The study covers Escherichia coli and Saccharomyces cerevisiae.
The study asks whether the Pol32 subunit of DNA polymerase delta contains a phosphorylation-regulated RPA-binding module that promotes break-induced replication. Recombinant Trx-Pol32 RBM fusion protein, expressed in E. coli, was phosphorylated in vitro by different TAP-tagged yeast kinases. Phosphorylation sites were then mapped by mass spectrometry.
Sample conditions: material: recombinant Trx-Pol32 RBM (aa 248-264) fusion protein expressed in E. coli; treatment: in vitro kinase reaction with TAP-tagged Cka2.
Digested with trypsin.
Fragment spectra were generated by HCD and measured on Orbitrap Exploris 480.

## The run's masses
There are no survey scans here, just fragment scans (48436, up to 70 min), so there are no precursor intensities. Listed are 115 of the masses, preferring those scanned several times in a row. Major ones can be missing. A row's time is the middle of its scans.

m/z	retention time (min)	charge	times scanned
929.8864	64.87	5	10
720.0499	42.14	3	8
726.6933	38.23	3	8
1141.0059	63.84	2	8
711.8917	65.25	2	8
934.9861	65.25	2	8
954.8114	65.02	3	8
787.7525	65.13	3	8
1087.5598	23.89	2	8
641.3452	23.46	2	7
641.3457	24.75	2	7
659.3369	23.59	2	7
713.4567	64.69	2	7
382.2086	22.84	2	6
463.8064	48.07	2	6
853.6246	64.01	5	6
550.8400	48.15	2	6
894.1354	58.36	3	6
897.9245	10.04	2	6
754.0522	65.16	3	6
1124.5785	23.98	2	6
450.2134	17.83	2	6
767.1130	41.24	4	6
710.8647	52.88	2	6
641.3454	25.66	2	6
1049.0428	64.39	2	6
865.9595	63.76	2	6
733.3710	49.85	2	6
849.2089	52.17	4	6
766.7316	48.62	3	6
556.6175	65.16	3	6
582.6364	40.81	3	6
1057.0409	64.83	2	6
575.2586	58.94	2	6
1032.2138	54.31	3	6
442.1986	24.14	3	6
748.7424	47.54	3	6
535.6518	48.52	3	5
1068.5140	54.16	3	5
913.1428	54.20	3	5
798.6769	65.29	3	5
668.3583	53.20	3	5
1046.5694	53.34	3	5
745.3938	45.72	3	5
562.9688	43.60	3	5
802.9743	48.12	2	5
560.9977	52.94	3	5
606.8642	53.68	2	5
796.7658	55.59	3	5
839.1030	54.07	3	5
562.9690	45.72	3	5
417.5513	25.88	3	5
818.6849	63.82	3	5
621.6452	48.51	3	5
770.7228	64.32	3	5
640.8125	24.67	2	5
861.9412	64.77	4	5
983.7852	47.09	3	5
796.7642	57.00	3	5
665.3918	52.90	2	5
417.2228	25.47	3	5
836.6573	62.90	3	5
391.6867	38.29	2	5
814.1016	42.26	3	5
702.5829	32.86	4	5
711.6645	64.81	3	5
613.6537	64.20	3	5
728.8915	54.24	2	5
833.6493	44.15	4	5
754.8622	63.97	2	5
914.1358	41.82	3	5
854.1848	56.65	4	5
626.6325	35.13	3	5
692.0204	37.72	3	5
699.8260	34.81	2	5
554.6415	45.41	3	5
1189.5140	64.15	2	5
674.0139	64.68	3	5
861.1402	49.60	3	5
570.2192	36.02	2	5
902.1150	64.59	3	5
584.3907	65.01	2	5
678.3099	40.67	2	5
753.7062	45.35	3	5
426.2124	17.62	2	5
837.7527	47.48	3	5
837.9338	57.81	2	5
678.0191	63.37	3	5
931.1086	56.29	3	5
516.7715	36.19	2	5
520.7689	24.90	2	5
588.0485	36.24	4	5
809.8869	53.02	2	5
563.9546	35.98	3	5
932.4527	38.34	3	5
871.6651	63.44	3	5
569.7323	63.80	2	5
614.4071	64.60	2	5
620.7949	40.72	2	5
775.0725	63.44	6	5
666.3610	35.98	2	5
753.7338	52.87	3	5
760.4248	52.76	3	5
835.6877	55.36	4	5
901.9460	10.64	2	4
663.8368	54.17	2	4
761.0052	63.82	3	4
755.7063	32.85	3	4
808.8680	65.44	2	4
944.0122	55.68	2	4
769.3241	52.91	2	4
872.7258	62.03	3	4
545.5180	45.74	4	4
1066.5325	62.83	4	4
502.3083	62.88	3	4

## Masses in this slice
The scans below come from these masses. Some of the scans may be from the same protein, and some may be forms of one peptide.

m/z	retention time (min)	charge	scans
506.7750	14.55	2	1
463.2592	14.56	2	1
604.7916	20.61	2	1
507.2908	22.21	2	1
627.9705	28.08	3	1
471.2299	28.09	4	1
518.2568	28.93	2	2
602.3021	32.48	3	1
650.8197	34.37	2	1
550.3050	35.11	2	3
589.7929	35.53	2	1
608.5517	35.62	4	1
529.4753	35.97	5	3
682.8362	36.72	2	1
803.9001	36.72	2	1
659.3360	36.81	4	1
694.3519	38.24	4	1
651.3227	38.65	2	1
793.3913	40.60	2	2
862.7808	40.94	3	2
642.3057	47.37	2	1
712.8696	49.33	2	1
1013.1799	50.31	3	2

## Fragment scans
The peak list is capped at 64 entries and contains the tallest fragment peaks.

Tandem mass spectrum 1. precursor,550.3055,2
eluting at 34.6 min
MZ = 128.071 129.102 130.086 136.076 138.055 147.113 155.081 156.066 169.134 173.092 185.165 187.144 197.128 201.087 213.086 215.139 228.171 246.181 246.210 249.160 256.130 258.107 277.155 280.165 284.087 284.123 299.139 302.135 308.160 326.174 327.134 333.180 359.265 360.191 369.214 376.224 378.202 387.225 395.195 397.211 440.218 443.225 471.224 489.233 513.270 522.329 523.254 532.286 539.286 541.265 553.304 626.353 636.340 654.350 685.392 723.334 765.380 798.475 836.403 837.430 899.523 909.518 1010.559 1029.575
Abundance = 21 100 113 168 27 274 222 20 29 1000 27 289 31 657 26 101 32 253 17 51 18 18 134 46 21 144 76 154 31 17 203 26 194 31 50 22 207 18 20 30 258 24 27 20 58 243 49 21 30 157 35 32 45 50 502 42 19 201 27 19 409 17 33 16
Likeliest peptide: AETLYYIVK
Conf.: 99%
Peak annotations: 129.102 [y1-H2O], 130.086 [y1-NH3], 136.076 [immonium Y], 147.113 [y1], 173.092 [a2], 187.144 [int TL-CO], 197.128 [int TL-H2O], 201.087 [b2], 215.139 [int TL], 228.171 [y2-H2O], 246.181 [y2], 249.160 [int LY-CO], 277.155 [int LY], 284.123 [b3-H2O], 299.139 [int YY-CO], 302.135 [b3], 327.134 [int YY], 359.265 [y3], 360.191 [int TLY-H2O], 376.224 [int YIV], 378.202 [int TLY], 397.211 [b4-H2O], 440.218 [int LYY], 522.329 [y4], 539.286 [int YYIV], 541.265 [int TLYY], 553.304 [int LYYI], 685.392 [y5], 723.334 [b6-H2O], 798.475 [y6], 899.523 [y7], 1010.559 [y8-H2O]

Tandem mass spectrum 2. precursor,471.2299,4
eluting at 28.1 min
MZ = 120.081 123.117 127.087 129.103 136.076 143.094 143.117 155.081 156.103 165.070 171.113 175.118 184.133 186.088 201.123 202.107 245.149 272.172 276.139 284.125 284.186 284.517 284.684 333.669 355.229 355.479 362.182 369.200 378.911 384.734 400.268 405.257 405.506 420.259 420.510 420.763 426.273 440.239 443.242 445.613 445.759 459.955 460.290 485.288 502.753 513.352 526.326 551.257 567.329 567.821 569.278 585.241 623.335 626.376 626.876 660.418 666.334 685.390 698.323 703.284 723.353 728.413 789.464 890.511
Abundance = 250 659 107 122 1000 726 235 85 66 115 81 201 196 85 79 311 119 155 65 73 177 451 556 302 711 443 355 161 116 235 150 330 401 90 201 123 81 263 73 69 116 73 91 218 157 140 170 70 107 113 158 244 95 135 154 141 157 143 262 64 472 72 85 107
Likeliest peptide: GQHFDIYQGIGPEAGHR
Conf.: 99%
Peak annotations: 120.081 [immonium F], 136.076 [immonium Y], 175.118 [y1], 186.088 [b2], 276.139 [y5-H2O 2+], 284.125 [int GPE], 333.669 [y6 2+], 362.182 [y7 2+], 369.200 [y3], 440.239 [y4], 502.753 [y10-NH3 2+], 569.278 [y5], 585.241 [b5], 666.334 [y6], 698.323 [b6], 723.353 [y7]

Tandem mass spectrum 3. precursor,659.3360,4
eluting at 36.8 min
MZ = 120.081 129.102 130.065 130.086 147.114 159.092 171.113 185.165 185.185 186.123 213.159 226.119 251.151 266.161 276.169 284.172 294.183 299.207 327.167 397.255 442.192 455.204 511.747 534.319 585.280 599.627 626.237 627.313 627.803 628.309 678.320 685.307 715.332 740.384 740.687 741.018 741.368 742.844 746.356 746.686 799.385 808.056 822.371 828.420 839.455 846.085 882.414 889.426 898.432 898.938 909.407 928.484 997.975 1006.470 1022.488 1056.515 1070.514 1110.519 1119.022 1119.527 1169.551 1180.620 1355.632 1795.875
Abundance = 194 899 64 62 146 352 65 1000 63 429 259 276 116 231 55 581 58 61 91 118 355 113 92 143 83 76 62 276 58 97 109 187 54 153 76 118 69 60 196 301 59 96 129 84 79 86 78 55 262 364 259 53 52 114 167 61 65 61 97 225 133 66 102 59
Likeliest peptide: VLGKPQTDPTLEWFLSHC[Trioxidation]HIHK
Conf.: 90%
Peak annotations: 120.081 [immonium F], 129.102 [y1-H2O], 130.086 [y1-NH3], 147.114 [y1], 159.092 [immonium W], 171.113 [int LG], 185.165 [a2], 186.123 [int GK], 213.159 [b2], 226.119 [int PQ], 251.151 [int HI], 266.161 [y2-H2O], 284.172 [y2], 299.207 [int LGK], 327.167 [int PQT], 397.255 [y3], 442.192 [int PQTD], 455.204 [y7 2+], 511.747 [y8 2+], 534.319 [y4], 585.280 [y9 2+], 627.313 [int PTLEW], 678.320 [y10 2+], 685.307 [y5], 742.844 [y11 2+], 746.356 [y18 3+], 746.686 [b19 3+], 799.385 [y12 2+], 808.056 [y20 3+], 822.371 [y6], 839.455 [b8], 889.426 [y14-H2O 2+], 898.432 [y14 2+], 898.938 [y14 2+ 13C], 909.407 [y7], 997.975 [y16-NH3 2+], 1006.470 [y16 2+], 1022.488 [y8], 1070.514 [y17 2+], 1110.519 [b19-H2O 2+], 1119.022 [y18 2+], 1119.527 [b19 2+], 1169.551 [y9], 1355.632 [y10], 1795.875 [y14]

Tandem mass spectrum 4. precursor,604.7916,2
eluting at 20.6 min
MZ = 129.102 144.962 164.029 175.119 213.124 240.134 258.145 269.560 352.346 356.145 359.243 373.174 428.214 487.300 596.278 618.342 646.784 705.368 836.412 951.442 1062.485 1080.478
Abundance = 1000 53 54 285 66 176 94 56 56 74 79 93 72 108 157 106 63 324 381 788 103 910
Likeliest peptide: KEDMSMQAIR
Conf.: 99%
Peak annotations: 175.119 [y1], 240.134 [b2-H2O], 258.145 [b2], 356.145 [b3-NH3], 359.243 [y3], 373.174 [b3], 487.300 [y4], 596.278 [parent-NH3 2+], 618.342 [y5], 705.368 [y6], 836.412 [y7], 951.442 [y8], 1062.485 [y9-H2O], 1080.478 [y9]

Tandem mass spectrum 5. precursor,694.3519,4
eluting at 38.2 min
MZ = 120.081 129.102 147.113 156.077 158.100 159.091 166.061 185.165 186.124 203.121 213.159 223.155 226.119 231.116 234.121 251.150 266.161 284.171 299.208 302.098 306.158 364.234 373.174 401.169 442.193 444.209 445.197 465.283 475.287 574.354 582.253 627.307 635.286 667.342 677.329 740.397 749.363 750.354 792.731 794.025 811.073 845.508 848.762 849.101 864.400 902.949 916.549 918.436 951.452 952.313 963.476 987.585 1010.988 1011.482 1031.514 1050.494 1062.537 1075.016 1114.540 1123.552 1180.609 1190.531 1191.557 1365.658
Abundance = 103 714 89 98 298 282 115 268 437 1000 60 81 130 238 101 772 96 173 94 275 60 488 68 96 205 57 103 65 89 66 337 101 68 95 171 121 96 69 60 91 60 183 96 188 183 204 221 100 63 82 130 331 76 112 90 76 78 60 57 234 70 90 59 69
Likeliest peptide: MVLGKPQTDPTLEWFLSHC[Carbamidomethyl]HIHK
Conf.: 90%
Peak annotations: 120.081 [immonium F], 129.102 [y1-H2O], 147.113 [y1], 159.091 [immonium W], 203.121 [a2], 231.116 [b2], 266.161 [y2-H2O], 284.171 [y2], 299.208 [int LGK], 442.193 [int PQTD], 749.363 [y18 3+], 811.073 [y20 3+], 848.762 [y21 3+], 849.101 [y21 3+ 13C], 902.949 [y14 2+], 918.436 [y7], 951.452 [y15-H2O 2+], 1010.988 [y16 2+], 1011.482 [y16 2+ 13C], 1031.514 [y8], 1075.016 [y17 2+], 1114.540 [y18-H2O 2+], 1123.552 [y18 2+]

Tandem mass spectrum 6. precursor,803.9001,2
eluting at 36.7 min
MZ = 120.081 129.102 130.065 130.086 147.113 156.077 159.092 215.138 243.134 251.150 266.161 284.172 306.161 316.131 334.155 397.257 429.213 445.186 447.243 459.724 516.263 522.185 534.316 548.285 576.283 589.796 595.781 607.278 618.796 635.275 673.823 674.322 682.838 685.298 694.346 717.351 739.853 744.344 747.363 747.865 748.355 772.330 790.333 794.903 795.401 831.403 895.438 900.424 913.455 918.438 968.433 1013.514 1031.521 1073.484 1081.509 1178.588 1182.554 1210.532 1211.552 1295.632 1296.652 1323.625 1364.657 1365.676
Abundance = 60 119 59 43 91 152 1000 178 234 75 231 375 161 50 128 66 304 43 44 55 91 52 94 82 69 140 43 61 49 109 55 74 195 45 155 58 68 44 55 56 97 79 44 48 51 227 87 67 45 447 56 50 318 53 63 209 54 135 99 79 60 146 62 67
Compared with scan 5, the neutral mass is about 1167.59 Da lighter. The peaks in common include scan 5's y1, y2, y7 and y8.
Likeliest peptide: LEWFLSHC[Carbamidomethyl]HIHK
Conf.: 99%
Peak annotations: 120.081 [immonium F], 129.102 [y1-H2O], 130.086 [y1-NH3], 147.113 [y1], 159.092 [immonium W], 215.138 [a2], 243.134 [b2], 251.150 [int HI], 266.161 [y2-H2O], 284.172 [y2], 306.161 [int WF-CO], 316.131 [int EW], 334.155 [int WF], 397.257 [y3], 429.213 [b3], 459.724 [y7 2+], 516.263 [y8 2+], 522.185 [int SHC[Carbamidomethyl]H], 534.316 [y4], 548.285 [a4], 576.283 [b4], 589.796 [y9 2+], 674.322 [y10-NH3 2+], 682.838 [y10 2+], 694.346 [y5], 747.363 [y11 2+], 747.865 [y11 2+ 13C], 794.903 [parent-H2O 2+], 795.401 [parent-H2O 2+ 13C], 831.403 [y6], 895.438 [b7-H2O], 900.424 [y7-H2O], 913.455 [b7], 918.438 [y7], 1013.514 [y8-H2O], 1031.521 [y8], 1073.484 [b8], 1178.588 [y9], 1295.632 [a10], 1323.625 [b10], 1364.657 [y10]

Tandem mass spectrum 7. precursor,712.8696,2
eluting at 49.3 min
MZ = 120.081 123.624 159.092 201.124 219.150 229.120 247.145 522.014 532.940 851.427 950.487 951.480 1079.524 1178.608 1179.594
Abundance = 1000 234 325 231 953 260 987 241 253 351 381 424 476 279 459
Likeliest peptide: VFVEVFDEEALK
Conf.: 90%
Peak annotations: 120.081 [immonium F], 201.124 [int VE-CO], 219.150 [a2], 229.120 [int VE], 247.145 [b2], 851.427 [y7], 950.487 [y8], 1079.524 [y9], 1178.608 [y10]

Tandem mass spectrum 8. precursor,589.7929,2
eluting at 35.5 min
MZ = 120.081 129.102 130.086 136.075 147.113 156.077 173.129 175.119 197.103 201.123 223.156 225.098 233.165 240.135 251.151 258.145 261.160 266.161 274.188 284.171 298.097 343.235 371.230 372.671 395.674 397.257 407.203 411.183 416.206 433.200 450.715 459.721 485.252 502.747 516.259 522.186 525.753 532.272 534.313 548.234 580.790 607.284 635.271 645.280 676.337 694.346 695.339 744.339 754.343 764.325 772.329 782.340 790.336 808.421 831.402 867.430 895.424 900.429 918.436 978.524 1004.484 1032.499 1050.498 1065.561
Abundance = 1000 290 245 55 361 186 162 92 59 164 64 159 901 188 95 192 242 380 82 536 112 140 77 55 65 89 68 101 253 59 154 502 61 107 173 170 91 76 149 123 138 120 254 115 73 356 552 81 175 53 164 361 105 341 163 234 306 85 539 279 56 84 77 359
Against scan 6, the neutral mass is about 428.21 Da lighter. Shared peaks include scan 6's y2, y3, y4, y5, y6, y7, y7 2+ and y8 2+. Shifted by that mass: that scan's b7 to 485.252 (b4 here), b8 to 645.280 (b5 here), b10 to 895.424 (b7 here).
Likeliest peptide: FLSHC[Carbamidomethyl]HIHK
Conf.: 90%
Peak annotations: 120.081 [immonium F], 129.102 [y1-H2O], 130.086 [y1-NH3], 147.113 [y1], 173.129 [int LS-CO], 197.103 [int SH-CO], 201.123 [int LS], 223.156 [int HI-CO], 225.098 [int SH], 233.165 [a2], 251.151 [int HI], 261.160 [b2], 266.161 [y2-H2O], 284.171 [y2], 298.097 [int HC[Carbamidomethyl]], 397.257 [y3], 411.183 [int C[Carbamidomethyl]HI], 416.206 [y6 2+], 450.715 [y7-H2O 2+], 459.721 [y7 2+], 485.252 [b4], 516.259 [y8 2+], 522.186 [int SHC[Carbamidomethyl]H], 534.313 [y4], 580.790 [parent-H2O 2+], 645.280 [b5], 694.346 [y5], 754.343 [a6], 764.325 [b6-H2O], 782.340 [b6], 831.402 [y6], 867.430 [a7], 895.424 [b7], 900.429 [y7-H2O], 918.436 [y7]

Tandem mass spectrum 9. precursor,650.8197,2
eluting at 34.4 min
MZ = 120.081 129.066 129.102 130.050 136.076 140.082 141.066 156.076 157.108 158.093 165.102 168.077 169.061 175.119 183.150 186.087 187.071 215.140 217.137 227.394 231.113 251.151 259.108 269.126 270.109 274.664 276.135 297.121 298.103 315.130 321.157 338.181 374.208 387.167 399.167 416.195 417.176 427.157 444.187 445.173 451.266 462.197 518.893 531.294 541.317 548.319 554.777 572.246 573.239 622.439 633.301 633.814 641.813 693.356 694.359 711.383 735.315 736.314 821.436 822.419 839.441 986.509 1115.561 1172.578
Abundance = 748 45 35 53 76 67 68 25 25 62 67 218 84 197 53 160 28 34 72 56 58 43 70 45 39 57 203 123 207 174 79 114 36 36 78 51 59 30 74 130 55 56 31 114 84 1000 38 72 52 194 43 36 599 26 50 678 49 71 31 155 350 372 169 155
Likeliest peptide: QGEFQYPIYR
Conf.: 99%
Peak annotations: 120.081 [immonium F], 136.076 [immonium Y], 157.108 [y1-H2O], 158.093 [a2], 168.077 [b2-H2O], 169.061 [b2-NH3], 175.119 [y1], 186.087 [b2], 187.071 [int GE], 276.135 [int FQ], 297.121 [b3-H2O], 298.103 [b3-NH3], 315.130 [b3], 321.157 [y2-NH3], 338.181 [y2], 374.208 [int YPI], 444.187 [b4-H2O], 445.173 [b4-NH3], 451.266 [y3], 462.197 [b4], 531.294 [y4-NH3], 548.319 [y4], 572.246 [b5-H2O], 641.813 [parent-H2O 2+], 694.359 [y5-NH3], 711.383 [y5], 735.315 [b6-H2O], 822.419 [y6-NH3], 839.441 [y6], 986.509 [y7], 1115.561 [y8], 1172.578 [y9]

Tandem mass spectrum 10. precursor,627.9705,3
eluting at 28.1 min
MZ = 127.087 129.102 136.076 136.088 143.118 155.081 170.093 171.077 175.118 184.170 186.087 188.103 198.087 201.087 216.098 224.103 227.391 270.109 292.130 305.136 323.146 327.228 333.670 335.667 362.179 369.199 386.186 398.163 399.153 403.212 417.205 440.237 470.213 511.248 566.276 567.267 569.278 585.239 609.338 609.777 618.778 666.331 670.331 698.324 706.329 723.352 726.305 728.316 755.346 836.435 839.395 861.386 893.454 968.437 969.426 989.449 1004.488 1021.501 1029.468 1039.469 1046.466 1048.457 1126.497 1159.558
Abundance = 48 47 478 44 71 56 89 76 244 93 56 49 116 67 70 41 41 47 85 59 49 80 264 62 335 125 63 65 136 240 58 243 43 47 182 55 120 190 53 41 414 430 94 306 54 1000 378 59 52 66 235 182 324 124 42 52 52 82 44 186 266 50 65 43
The same neutral mass as scan 2, in a different charge state and at about the same time. Recurring here: that scan's y1, y3, y4, y5, y6, y6 2+, y7 and y7 2+.
Likeliest peptide: GQHFDIYQGIGPEAGHR
Conf.: 99%
Peak annotations: 127.087 [int GP-CO], 136.076 [immonium Y], 155.081 [int GP], 175.118 [y1], 186.087 [b2], 201.087 [int EA], 292.130 [int YQ], 305.136 [b3-H2O], 323.146 [b3], 333.670 [y6 2+], 362.179 [y7 2+], 369.199 [y3], 440.237 [y4], 470.213 [b4], 566.276 [y15 3+], 569.278 [y5], 585.239 [b5], 666.331 [y6], 670.331 [a6], 698.324 [b6], 706.329 [y7-NH3], 723.352 [y7], 836.435 [y8], 861.386 [b7], 893.454 [y9], 989.449 [b8], 1004.488 [y10-NH3], 1046.466 [b9], 1159.558 [b10]

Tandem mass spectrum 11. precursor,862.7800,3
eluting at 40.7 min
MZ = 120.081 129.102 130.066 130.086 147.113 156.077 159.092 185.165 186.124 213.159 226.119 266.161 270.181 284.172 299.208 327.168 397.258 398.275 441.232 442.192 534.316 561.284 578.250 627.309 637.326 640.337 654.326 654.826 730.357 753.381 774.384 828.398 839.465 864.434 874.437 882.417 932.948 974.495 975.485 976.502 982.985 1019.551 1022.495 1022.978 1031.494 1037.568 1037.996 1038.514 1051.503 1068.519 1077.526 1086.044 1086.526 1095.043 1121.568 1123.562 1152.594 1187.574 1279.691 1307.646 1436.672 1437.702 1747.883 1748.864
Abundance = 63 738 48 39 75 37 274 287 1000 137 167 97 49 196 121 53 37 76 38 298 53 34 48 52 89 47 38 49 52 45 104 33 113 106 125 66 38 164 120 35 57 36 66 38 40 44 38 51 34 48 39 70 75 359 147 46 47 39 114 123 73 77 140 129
Relative to scan 3, the neutral mass is about 48.00 Da lighter. The peaks in common include that scan's b2, b8, y1, y2, y3 and y4. Moved by the same mass, divided by the ion's charge: that scan's y6 to 774.384, y8 to 974.495, y9 to 1121.568, y9 2+ to 561.284, y10 to 1307.646.
Likeliest peptide: VLGKPQTDPTLEWFLSHCHIHK
Conf.: 99%
Peak annotations: 120.081 [immonium F], 129.102 [y1-H2O], 130.086 [y1-NH3], 147.113 [y1], 159.092 [immonium W], 185.165 [a2], 186.124 [int GK], 213.159 [b2], 226.119 [int PQ], 266.161 [y2-H2O], 270.181 [b3], 284.172 [y2], 299.208 [int LGK], 327.168 [int PQT], 397.258 [y3], 398.275 [b4], 441.232 [int PTLE], 442.192 [int PQTD], 534.316 [y4], 561.284 [y9 2+], 627.309 [int PTLEW], 637.326 [y5], 640.337 [b12 2+], 654.326 [y10 2+], 654.826 [y10 2+ 13C], 774.384 [y6], 839.465 [b8], 874.437 [y14 2+], 974.495 [y8], 1019.551 [b10-H2O], 1037.568 [b10], 1037.996 [y17-NH3 2+], 1086.044 [y18-H2O 2+], 1086.526 [b19-H2O 2+], 1095.043 [y18 2+], 1121.568 [y9], 1187.574 [y20 2+], 1279.691 [b12], 1307.646 [y10], 1436.672 [y11], 1747.883 [y14]

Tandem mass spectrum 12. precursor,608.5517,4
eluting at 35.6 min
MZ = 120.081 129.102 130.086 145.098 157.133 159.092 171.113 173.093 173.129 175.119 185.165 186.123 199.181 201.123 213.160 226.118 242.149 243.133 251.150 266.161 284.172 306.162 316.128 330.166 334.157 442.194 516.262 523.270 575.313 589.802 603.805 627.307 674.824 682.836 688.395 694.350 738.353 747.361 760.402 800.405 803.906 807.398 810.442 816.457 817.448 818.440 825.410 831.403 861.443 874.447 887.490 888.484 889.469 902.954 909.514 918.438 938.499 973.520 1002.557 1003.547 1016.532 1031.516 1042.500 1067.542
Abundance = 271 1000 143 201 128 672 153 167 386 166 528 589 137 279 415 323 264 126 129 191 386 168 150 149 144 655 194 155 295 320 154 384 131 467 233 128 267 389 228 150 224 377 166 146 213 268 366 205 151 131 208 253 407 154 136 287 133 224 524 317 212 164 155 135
Against scan 5, this peptide measures about 343.20 Da lighter. Shared peaks include that scan's y2, y7, y8 and y14 2+.
Likeliest peptide: GKPQTDPTLEWFLSHC[Carbamidomethyl]HIHK
Conf.: 90%
Peak annotations: 120.081 [immonium F], 129.102 [y1-H2O], 130.086 [y1-NH3], 159.092 [immonium W], 186.123 [b2], 266.161 [y2-H2O], 284.172 [y2], 442.194 [int PQTD], 516.262 [y8 2+], 589.802 [y9 2+], 627.307 [b6], 682.836 [y10 2+], 694.350 [y5], 738.353 [y11-H2O 2+], 747.361 [y11 2+], 803.906 [y12 2+], 807.398 [b8-H2O], 825.410 [b8], 831.403 [y6], 902.954 [y14 2+], 918.438 [y7], 938.499 [b9], 1031.516 [y8], 1067.542 [b10]

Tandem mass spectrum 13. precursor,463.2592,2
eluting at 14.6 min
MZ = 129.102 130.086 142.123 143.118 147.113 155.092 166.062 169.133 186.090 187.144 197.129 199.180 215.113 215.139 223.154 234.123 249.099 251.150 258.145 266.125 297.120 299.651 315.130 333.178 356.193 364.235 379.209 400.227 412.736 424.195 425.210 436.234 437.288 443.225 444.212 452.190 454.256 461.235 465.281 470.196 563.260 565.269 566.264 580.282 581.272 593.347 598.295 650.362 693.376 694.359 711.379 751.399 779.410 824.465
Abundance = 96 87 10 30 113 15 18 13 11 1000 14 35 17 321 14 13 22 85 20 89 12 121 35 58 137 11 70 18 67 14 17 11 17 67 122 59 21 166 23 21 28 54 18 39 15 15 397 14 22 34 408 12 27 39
Likeliest peptide: TLIHQGEK
Conf.: 99%
Peak annotations: 129.102 [y1-H2O], 130.086 [y1-NH3], 147.113 [y1], 186.090 [int QG], 187.144 [a2], 197.129 [b2-H2O], 215.139 [b2], 223.154 [int IH-CO], 251.150 [int IH], 258.145 [y2-H2O], 266.125 [int HQ], 297.120 [int QGE-H2O], 299.651 [y5 2+], 315.130 [int QGE], 333.178 [y3], 356.193 [y6 2+], 364.235 [int LIH], 379.209 [int IHQ], 412.736 [y7 2+], 436.234 [int IHQG], 437.288 [a4], 443.225 [y4-H2O], 444.212 [y4-NH3], 452.190 [int HQGE], 454.256 [parent-H2O 2+], 461.235 [y4], 465.281 [b4], 580.282 [y5-H2O], 581.272 [y5-NH3], 593.347 [b5], 598.295 [y5], 650.362 [b6], 693.376 [y6-H2O], 694.359 [y6-NH3], 711.379 [y6], 779.410 [b7], 824.465 [y7]

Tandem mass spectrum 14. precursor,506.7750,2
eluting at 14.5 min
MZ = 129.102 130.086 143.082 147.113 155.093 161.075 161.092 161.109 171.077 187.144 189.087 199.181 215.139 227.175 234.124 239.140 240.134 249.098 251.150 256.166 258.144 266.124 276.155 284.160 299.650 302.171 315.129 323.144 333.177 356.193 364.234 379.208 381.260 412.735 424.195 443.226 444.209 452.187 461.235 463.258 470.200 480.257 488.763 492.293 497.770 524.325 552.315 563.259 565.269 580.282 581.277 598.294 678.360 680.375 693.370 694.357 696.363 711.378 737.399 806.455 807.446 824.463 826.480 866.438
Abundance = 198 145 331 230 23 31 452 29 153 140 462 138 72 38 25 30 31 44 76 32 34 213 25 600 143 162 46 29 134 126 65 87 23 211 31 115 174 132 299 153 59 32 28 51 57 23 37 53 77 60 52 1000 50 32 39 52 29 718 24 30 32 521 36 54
Relative to scan 13, this peptide measures about 87.03 Da heavier. The peaks in common include that scan's y3, y4, y5, y5 2+, y6, y6 2+, y7 and y7 2+. Shifted by that mass: scan 13's b2 to 302.171 (b3 here), b4 to 552.315 (b5 here), b5 to 680.375 (b6 here), b6 to 737.399 (b7 here), b7 to 866.438 (b8 here).
Likeliest peptide: STLIHQGEK
Conf.: 99%
Peak annotations: 129.102 [y1-H2O], 130.086 [y1-NH3], 147.113 [y1], 161.092 [a2], 171.077 [b2-H2O], 187.144 [int TL-CO], 189.087 [b2], 199.181 [int LI-CO], 215.139 [int TL], 227.175 [int LI], 251.150 [int IH], 258.144 [y2-H2O], 266.124 [int HQ], 276.155 [y2], 284.160 [b3-H2O], 299.650 [y5 2+], 302.171 [b3], 315.129 [int QGE], 323.144 [int HQG], 333.177 [y3], 356.193 [y6 2+], 364.234 [int LIH], 379.208 [int IHQ], 412.735 [y7 2+], 443.226 [y4-H2O], 444.209 [y4-NH3], 452.187 [int HQGE], 461.235 [y4], 463.258 [y8 2+], 492.293 [int LIHQ], 497.770 [parent-H2O 2+], 552.315 [b5], 580.282 [y5-H2O], 598.294 [y5], 680.375 [b6], 693.370 [y6-H2O], 694.357 [y6-NH3], 711.378 [y6], 737.399 [b7], 806.455 [y7-H2O], 824.463 [y7], 866.438 [b8]

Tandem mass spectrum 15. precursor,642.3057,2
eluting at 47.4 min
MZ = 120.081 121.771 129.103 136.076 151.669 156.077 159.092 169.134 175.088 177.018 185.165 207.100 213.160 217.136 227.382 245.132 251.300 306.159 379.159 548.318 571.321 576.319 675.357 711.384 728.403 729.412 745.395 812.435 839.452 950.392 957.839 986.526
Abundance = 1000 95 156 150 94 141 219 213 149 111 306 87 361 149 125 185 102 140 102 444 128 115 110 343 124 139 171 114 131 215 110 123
Compared with scan 9, this peptide measures about 17.03 Da lighter. Shared peaks include scan 9's y4, y5, y6 and y7.
Likeliest peptide: [Gln->pyro-Glu]-QGEFQYPIYR
Conf.: 90%
Peak annotations: 120.081 [immonium F], 136.076 [immonium Y], 548.318 [y4], 711.384 [y5], 839.452 [y6], 986.526 [y7]

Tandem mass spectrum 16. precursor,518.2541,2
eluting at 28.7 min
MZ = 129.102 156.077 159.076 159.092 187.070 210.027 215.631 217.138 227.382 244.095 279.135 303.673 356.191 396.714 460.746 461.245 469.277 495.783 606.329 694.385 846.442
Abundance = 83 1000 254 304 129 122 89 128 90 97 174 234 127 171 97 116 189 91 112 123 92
Likeliest peptide: DAGWHITVH
Conf.: 99%
Peak annotations: 156.077 [y1], 159.076 [a2], 159.092 [immonium W], 187.070 [b2], 244.095 [b3], 303.673 [y5 2+], 356.191 [y3], 396.714 [y6 2+], 460.746 [y8 2+], 469.277 [y4], 606.329 [y5]

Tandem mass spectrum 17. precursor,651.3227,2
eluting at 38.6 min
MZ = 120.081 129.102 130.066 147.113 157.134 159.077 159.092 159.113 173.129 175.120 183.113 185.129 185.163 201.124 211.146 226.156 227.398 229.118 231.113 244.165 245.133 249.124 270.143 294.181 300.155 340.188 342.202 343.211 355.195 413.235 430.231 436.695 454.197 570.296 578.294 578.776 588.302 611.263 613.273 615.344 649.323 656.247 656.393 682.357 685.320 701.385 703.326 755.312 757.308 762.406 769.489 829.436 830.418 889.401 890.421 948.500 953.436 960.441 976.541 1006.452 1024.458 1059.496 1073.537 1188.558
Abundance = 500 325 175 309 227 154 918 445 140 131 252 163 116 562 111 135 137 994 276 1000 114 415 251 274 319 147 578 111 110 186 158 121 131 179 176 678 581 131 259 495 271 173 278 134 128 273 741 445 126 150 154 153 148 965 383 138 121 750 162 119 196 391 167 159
Likeliest peptide: LDLAWDGTGEPK
Conf.: 99%
Peak annotations: 129.102 [y1-H2O], 147.113 [y1], 157.134 [int LA-CO], 159.077 [int GT], 159.092 [immonium W], 185.129 [int LA], 201.124 [a2], 226.156 [y2-H2O], 229.118 [b2], 244.165 [y2], 300.155 [int DLA], 342.202 [b3], 355.195 [y3-H2O], 413.235 [b4], 430.231 [y4], 436.695 [y8-NH3 2+], 570.296 [y6-H2O], 588.302 [y6], 685.320 [y7-H2O], 703.326 [y7], 889.401 [y8], 960.441 [y9], 1073.537 [y10], 1188.558 [y11]

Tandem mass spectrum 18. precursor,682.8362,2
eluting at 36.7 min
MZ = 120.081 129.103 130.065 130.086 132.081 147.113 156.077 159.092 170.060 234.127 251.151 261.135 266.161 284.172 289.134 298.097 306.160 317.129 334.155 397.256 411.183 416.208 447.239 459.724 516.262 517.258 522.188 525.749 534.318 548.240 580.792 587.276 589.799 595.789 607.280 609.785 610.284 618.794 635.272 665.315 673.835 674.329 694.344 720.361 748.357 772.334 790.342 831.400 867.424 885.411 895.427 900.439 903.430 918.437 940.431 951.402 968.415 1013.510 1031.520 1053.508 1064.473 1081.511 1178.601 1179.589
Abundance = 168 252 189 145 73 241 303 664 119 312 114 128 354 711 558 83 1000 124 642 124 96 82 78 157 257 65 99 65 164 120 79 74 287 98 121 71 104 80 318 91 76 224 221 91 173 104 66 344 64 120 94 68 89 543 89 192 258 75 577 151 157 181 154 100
Relative to scan 8, the neutral mass is about 186.09 Da heavier. Recurring here: scan 8's y3, y4, y5, y6, y6 2+, y7, y7 2+ and y8 2+. Shifted by that mass: scan 8's b2 to 447.239 (b3 here), b6 to 968.415 (b7 here), b7 to 1081.511 (b8 here).
Likeliest peptide: WFLSHC[Carbamidomethyl]HIHK
Conf.: 99%
Peak annotations: 120.081 [immonium F], 129.103 [y1-H2O], 130.086 [y1-NH3], 147.113 [y1], 159.092 [immonium W], 251.151 [int HI], 266.161 [y2-H2O], 284.172 [y2], 298.097 [int HC[Carbamidomethyl]], 306.160 [a2], 334.155 [b2], 397.256 [y3], 411.183 [int C[Carbamidomethyl]HI], 416.208 [y6 2+], 447.239 [b3], 459.724 [y7 2+], 516.262 [y8 2+], 522.188 [int SHC[Carbamidomethyl]H], 534.318 [y4], 548.240 [int HC[Carbamidomethyl]HI], 580.792 [y9-H2O 2+], 589.799 [y9 2+], 609.785 [b9 2+], 610.284 [b9 2+ 13C], 673.835 [parent-H2O 2+], 674.329 [parent-NH3 2+], 694.344 [y5], 831.400 [y6], 900.439 [y7-H2O], 918.437 [y7], 940.431 [a7], 968.415 [b7], 1013.510 [y8-H2O], 1031.520 [y8], 1053.508 [a8], 1081.511 [b8], 1178.601 [y9]

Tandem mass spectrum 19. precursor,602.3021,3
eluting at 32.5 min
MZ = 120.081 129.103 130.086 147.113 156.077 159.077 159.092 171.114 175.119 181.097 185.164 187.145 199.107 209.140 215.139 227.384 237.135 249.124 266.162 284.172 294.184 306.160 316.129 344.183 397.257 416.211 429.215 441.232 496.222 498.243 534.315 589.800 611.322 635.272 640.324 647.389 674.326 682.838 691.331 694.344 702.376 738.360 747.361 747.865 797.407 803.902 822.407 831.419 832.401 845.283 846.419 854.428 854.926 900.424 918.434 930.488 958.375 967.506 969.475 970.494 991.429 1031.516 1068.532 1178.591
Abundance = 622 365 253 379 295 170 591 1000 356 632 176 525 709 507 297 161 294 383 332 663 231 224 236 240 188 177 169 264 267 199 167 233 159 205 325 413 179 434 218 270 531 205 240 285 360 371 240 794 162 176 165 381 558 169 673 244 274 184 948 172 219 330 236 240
Compared with scan 6, the neutral mass is about 198.10 Da heavier. Shared peaks include scan 6's y4, y5, y7, y8, y9, y9 2+, y10 2+ and y11 2+. Moved by the same mass: that scan's b2 to 441.232 (b4 here).
Likeliest peptide: PTLEWFLSHC[Carbamidomethyl]HIHK
Conf.: 99%
Peak annotations: 120.081 [immonium F], 129.103 [y1-H2O], 130.086 [y1-NH3], 147.113 [y1], 159.092 [immonium W], 171.114 [a2], 181.097 [b2-H2O], 187.145 [int TL-CO], 199.107 [b2], 215.139 [int TL], 266.162 [y2-H2O], 284.172 [y2], 294.184 [b3-H2O], 316.129 [int EW], 344.183 [int TLE], 397.257 [y3], 416.211 [y6 2+], 429.215 [int LEW], 441.232 [b4], 534.315 [y4], 589.800 [y9 2+], 674.326 [y10-NH3 2+], 682.838 [y10 2+], 694.344 [y5], 738.360 [y11-H2O 2+], 747.361 [y11 2+], 747.865 [y11 2+ 13C], 803.902 [y12 2+], 854.428 [y13 2+], 854.926 [y13 2+ 13C], 900.424 [y7-H2O], 918.434 [y7], 1031.516 [y8], 1178.591 [y9]

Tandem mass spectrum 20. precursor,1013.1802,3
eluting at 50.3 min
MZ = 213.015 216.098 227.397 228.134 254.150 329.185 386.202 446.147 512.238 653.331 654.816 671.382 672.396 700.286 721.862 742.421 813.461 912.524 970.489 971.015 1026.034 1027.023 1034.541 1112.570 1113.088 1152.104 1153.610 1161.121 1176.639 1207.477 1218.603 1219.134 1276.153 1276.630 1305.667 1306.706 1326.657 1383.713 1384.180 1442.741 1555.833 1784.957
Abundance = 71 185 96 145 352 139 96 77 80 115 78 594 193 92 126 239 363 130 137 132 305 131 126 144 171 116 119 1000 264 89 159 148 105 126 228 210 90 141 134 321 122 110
Likeliest peptide: ASINTDDPGVQGVDIIHEYTVAAPAAGLSR
Conf.: 90%
Peak annotations: 216.098 [int NT], 228.134 [int IN], 254.150 [b3-H2O], 386.202 [b4], 653.331 [y13 2+], 671.382 [y7], 700.286 [b7-NH3], 721.862 [y14 2+], 742.421 [y8], 813.461 [y9], 912.524 [y10], 1026.034 [y20-NH3 2+], 1034.541 [y20 2+], 1112.570 [y22 2+], 1152.104 [y23-H2O 2+], 1161.121 [y23 2+], 1176.639 [y12], 1276.153 [y25 2+], 1305.667 [y13], 1326.657 [y26 2+], 1383.713 [y27 2+], 1442.741 [y14], 1555.833 [y15]

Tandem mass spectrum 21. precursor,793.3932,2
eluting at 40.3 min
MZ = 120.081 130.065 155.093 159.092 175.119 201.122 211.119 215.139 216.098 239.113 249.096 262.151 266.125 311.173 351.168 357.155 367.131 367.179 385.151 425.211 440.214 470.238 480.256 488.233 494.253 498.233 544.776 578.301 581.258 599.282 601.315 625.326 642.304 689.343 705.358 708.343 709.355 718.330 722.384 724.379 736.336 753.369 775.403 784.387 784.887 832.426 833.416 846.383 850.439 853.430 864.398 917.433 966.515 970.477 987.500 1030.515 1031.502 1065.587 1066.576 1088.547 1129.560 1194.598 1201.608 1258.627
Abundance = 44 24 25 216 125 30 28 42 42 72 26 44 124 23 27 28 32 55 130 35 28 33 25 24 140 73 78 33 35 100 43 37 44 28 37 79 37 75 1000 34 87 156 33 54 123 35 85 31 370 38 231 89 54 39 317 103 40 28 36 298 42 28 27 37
Likeliest peptide: [Gln->pyro-Glu]-QSWLTHQPSLYSR
Conf.: 99%
Peak annotations: 159.092 [immonium W], 175.119 [y1], 201.122 [int SL], 211.119 [int TH-CO], 215.139 [int LT], 239.113 [int TH], 262.151 [y2], 266.125 [int HQ], 357.155 [a3], 385.151 [b3], 425.211 [y3], 470.238 [a4], 480.256 [int LTHQ], 494.253 [y8 2+], 498.233 [b4], 544.776 [y9 2+], 599.282 [b5], 601.315 [y10 2+], 625.326 [y5], 705.358 [y6-NH3], 708.343 [a6], 718.330 [b6-H2O], 722.384 [y6], 736.336 [b6], 784.387 [parent-H2O 2+], 832.426 [y7-H2O], 833.416 [y7-NH3], 846.383 [b7-H2O], 850.439 [y7], 864.398 [b7], 970.477 [y8-NH3], 987.500 [y8], 1088.547 [y9]

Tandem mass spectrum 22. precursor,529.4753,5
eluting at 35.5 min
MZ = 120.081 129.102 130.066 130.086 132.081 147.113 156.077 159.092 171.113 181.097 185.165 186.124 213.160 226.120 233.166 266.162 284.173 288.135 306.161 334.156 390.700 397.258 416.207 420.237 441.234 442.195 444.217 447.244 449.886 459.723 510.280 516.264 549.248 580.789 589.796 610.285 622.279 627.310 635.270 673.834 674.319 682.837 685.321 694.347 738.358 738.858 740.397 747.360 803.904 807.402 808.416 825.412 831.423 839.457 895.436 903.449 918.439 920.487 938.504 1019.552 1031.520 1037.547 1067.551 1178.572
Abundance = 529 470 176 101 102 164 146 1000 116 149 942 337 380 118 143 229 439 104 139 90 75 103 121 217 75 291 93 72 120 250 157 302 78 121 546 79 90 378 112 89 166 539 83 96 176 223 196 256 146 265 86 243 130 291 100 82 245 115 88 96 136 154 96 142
Against scan 11, the neutral mass is about 57.02 Da heavier. The peaks in common include scan 11's b2, b8, y1, y2 and y3. Shifted by that mass, divided by the ion's charge: that scan's y5 to 694.347, y8 to 1031.520, y9 2+ to 589.796, y10 2+ to 682.837.
Likeliest peptide: VLGKPQTDPTLEWFLSHC[Carbamidomethyl]HIHK
Conf.: 99%
Peak annotations: 120.081 [immonium F], 129.102 [y1-H2O], 130.086 [y1-NH3], 147.113 [y1], 159.092 [immonium W], 171.113 [int LG], 185.165 [a2], 186.124 [int GK], 213.160 [b2], 226.120 [int PQ], 266.162 [y2-H2O], 284.173 [y2], 306.161 [int WF-CO], 334.156 [int WF], 397.258 [y3], 416.207 [y6 2+], 420.237 [b8 2+], 441.234 [int PTLE], 442.195 [int PQTD], 459.723 [y7 2+], 510.280 [b10-H2O 2+], 516.264 [y8 2+], 580.789 [y9-H2O 2+], 589.796 [y9 2+], 627.310 [int PTLEW], 673.834 [y10-H2O 2+], 674.319 [y16 3+], 682.837 [y10 2+], 694.347 [y5], 738.358 [y11-H2O 2+], 738.858 [y11-H2O 2+ 13C], 747.360 [y11 2+], 803.904 [y12 2+], 839.457 [b8], 918.439 [y7], 1019.552 [b10-H2O], 1031.520 [y8]

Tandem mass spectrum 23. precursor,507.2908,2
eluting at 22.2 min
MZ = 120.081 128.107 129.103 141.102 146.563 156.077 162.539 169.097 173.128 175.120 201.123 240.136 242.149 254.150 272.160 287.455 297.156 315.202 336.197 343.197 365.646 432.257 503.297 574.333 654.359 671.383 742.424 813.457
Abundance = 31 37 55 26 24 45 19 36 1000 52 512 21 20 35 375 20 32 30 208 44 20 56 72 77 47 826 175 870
Compared with scan 20, the neutral mass is about 2023.95 Da lighter. The peaks in common include that scan's y7, y8 and y9.
Likeliest peptide: TVAAPAAGLSR
Conf.: 99%
Peak annotations: 141.102 [int AP-CO], 169.097 [int AP], 173.128 [a2], 175.120 [y1], 201.123 [b2], 240.136 [int AAP], 242.149 [int VAA], 254.150 [b3-H2O], 272.160 [b3], 297.156 [int PAAG], 315.202 [a4], 336.197 [y7 2+], 343.197 [b4], 432.257 [y4], 503.297 [y5], 574.333 [y6], 654.359 [y7-NH3], 671.383 [y7], 742.424 [y8], 813.457 [y9]

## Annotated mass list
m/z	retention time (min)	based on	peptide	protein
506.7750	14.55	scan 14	STLIHQGEK	crp
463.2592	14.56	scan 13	TLIHQGEK	crp
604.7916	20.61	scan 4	KEDMSMQAIR	mltA
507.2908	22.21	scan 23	TVAAPAAGLSR	add
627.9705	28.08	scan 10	GQHFDIYQGIGPEAGHR	mltA
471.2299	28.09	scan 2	GQHFDIYQGIGPEAGHR	mltA
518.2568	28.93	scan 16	DAGWHITVH	add
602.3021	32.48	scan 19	PTLEWFLSHC[Carbamidomethyl]HIHK	crp
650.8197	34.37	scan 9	QGEFQYPIYR	mltA
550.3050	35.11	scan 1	AETLYYIVK	crp
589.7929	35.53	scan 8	FLSHC[Carbamidomethyl]HIHK	crp
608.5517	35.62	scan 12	GKPQTDPTLEWFLSHC[Carbamidomethyl]HIHK	crp
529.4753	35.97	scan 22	VLGKPQTDPTLEWFLSHC[Carbamidomethyl]HIHK	crp
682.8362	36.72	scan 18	WFLSHC[Carbamidomethyl]HIHK	crp
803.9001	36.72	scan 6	LEWFLSHC[Carbamidomethyl]HIHK	crp
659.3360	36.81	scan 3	VLGKPQTDPTLEWFLSHC[Trioxidation]HIHK	crp
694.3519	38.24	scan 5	MVLGKPQTDPTLEWFLSHC[Carbamidomethyl]HIHK	crp
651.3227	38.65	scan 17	LDLAWDGTGEPK	ygiC
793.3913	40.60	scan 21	[Gln->pyro-Glu]-QSWLTHQPSLYSR	ygiC
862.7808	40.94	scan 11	VLGKPQTDPTLEWFLSHCHIHK	crp
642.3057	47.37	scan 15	[Gln->pyro-Glu]-QGEFQYPIYR	mltA
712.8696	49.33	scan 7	VFVEVFDEEALK	guaA
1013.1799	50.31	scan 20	ASINTDDPGVQGVDIIHEYTVAAPAAGLSR	add

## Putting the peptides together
- Scans 1, 3, 5, 6, 8, 11, 12, 13, 14, 18, 19 and 22: 10 peptides of cAMP-activated global transcriptional regulator CRP (crp, P0ACK0). These scans cover residues 1-23 and 28-45 of its 210 residues.
- Scans 2, 4, 9, 10 and 15: 3 peptides of Membrane-bound lytic murein transglycosylase A (mltA, P0A936). These scans cover residues 133-142, 223-232 and 324-340 of its 365 residues.
- Scans 16, 20 and 23: 3 peptides of Adenosine deaminase (add, P22333). These scans cover residues 189-197 and 273-302 of its 333 residues.
- Scans 17 and 21: 2 peptides of Putative acid--amine ligase YgiC (ygiC, P0ADT7). These scans cover residues 88-112 of its 386 residues.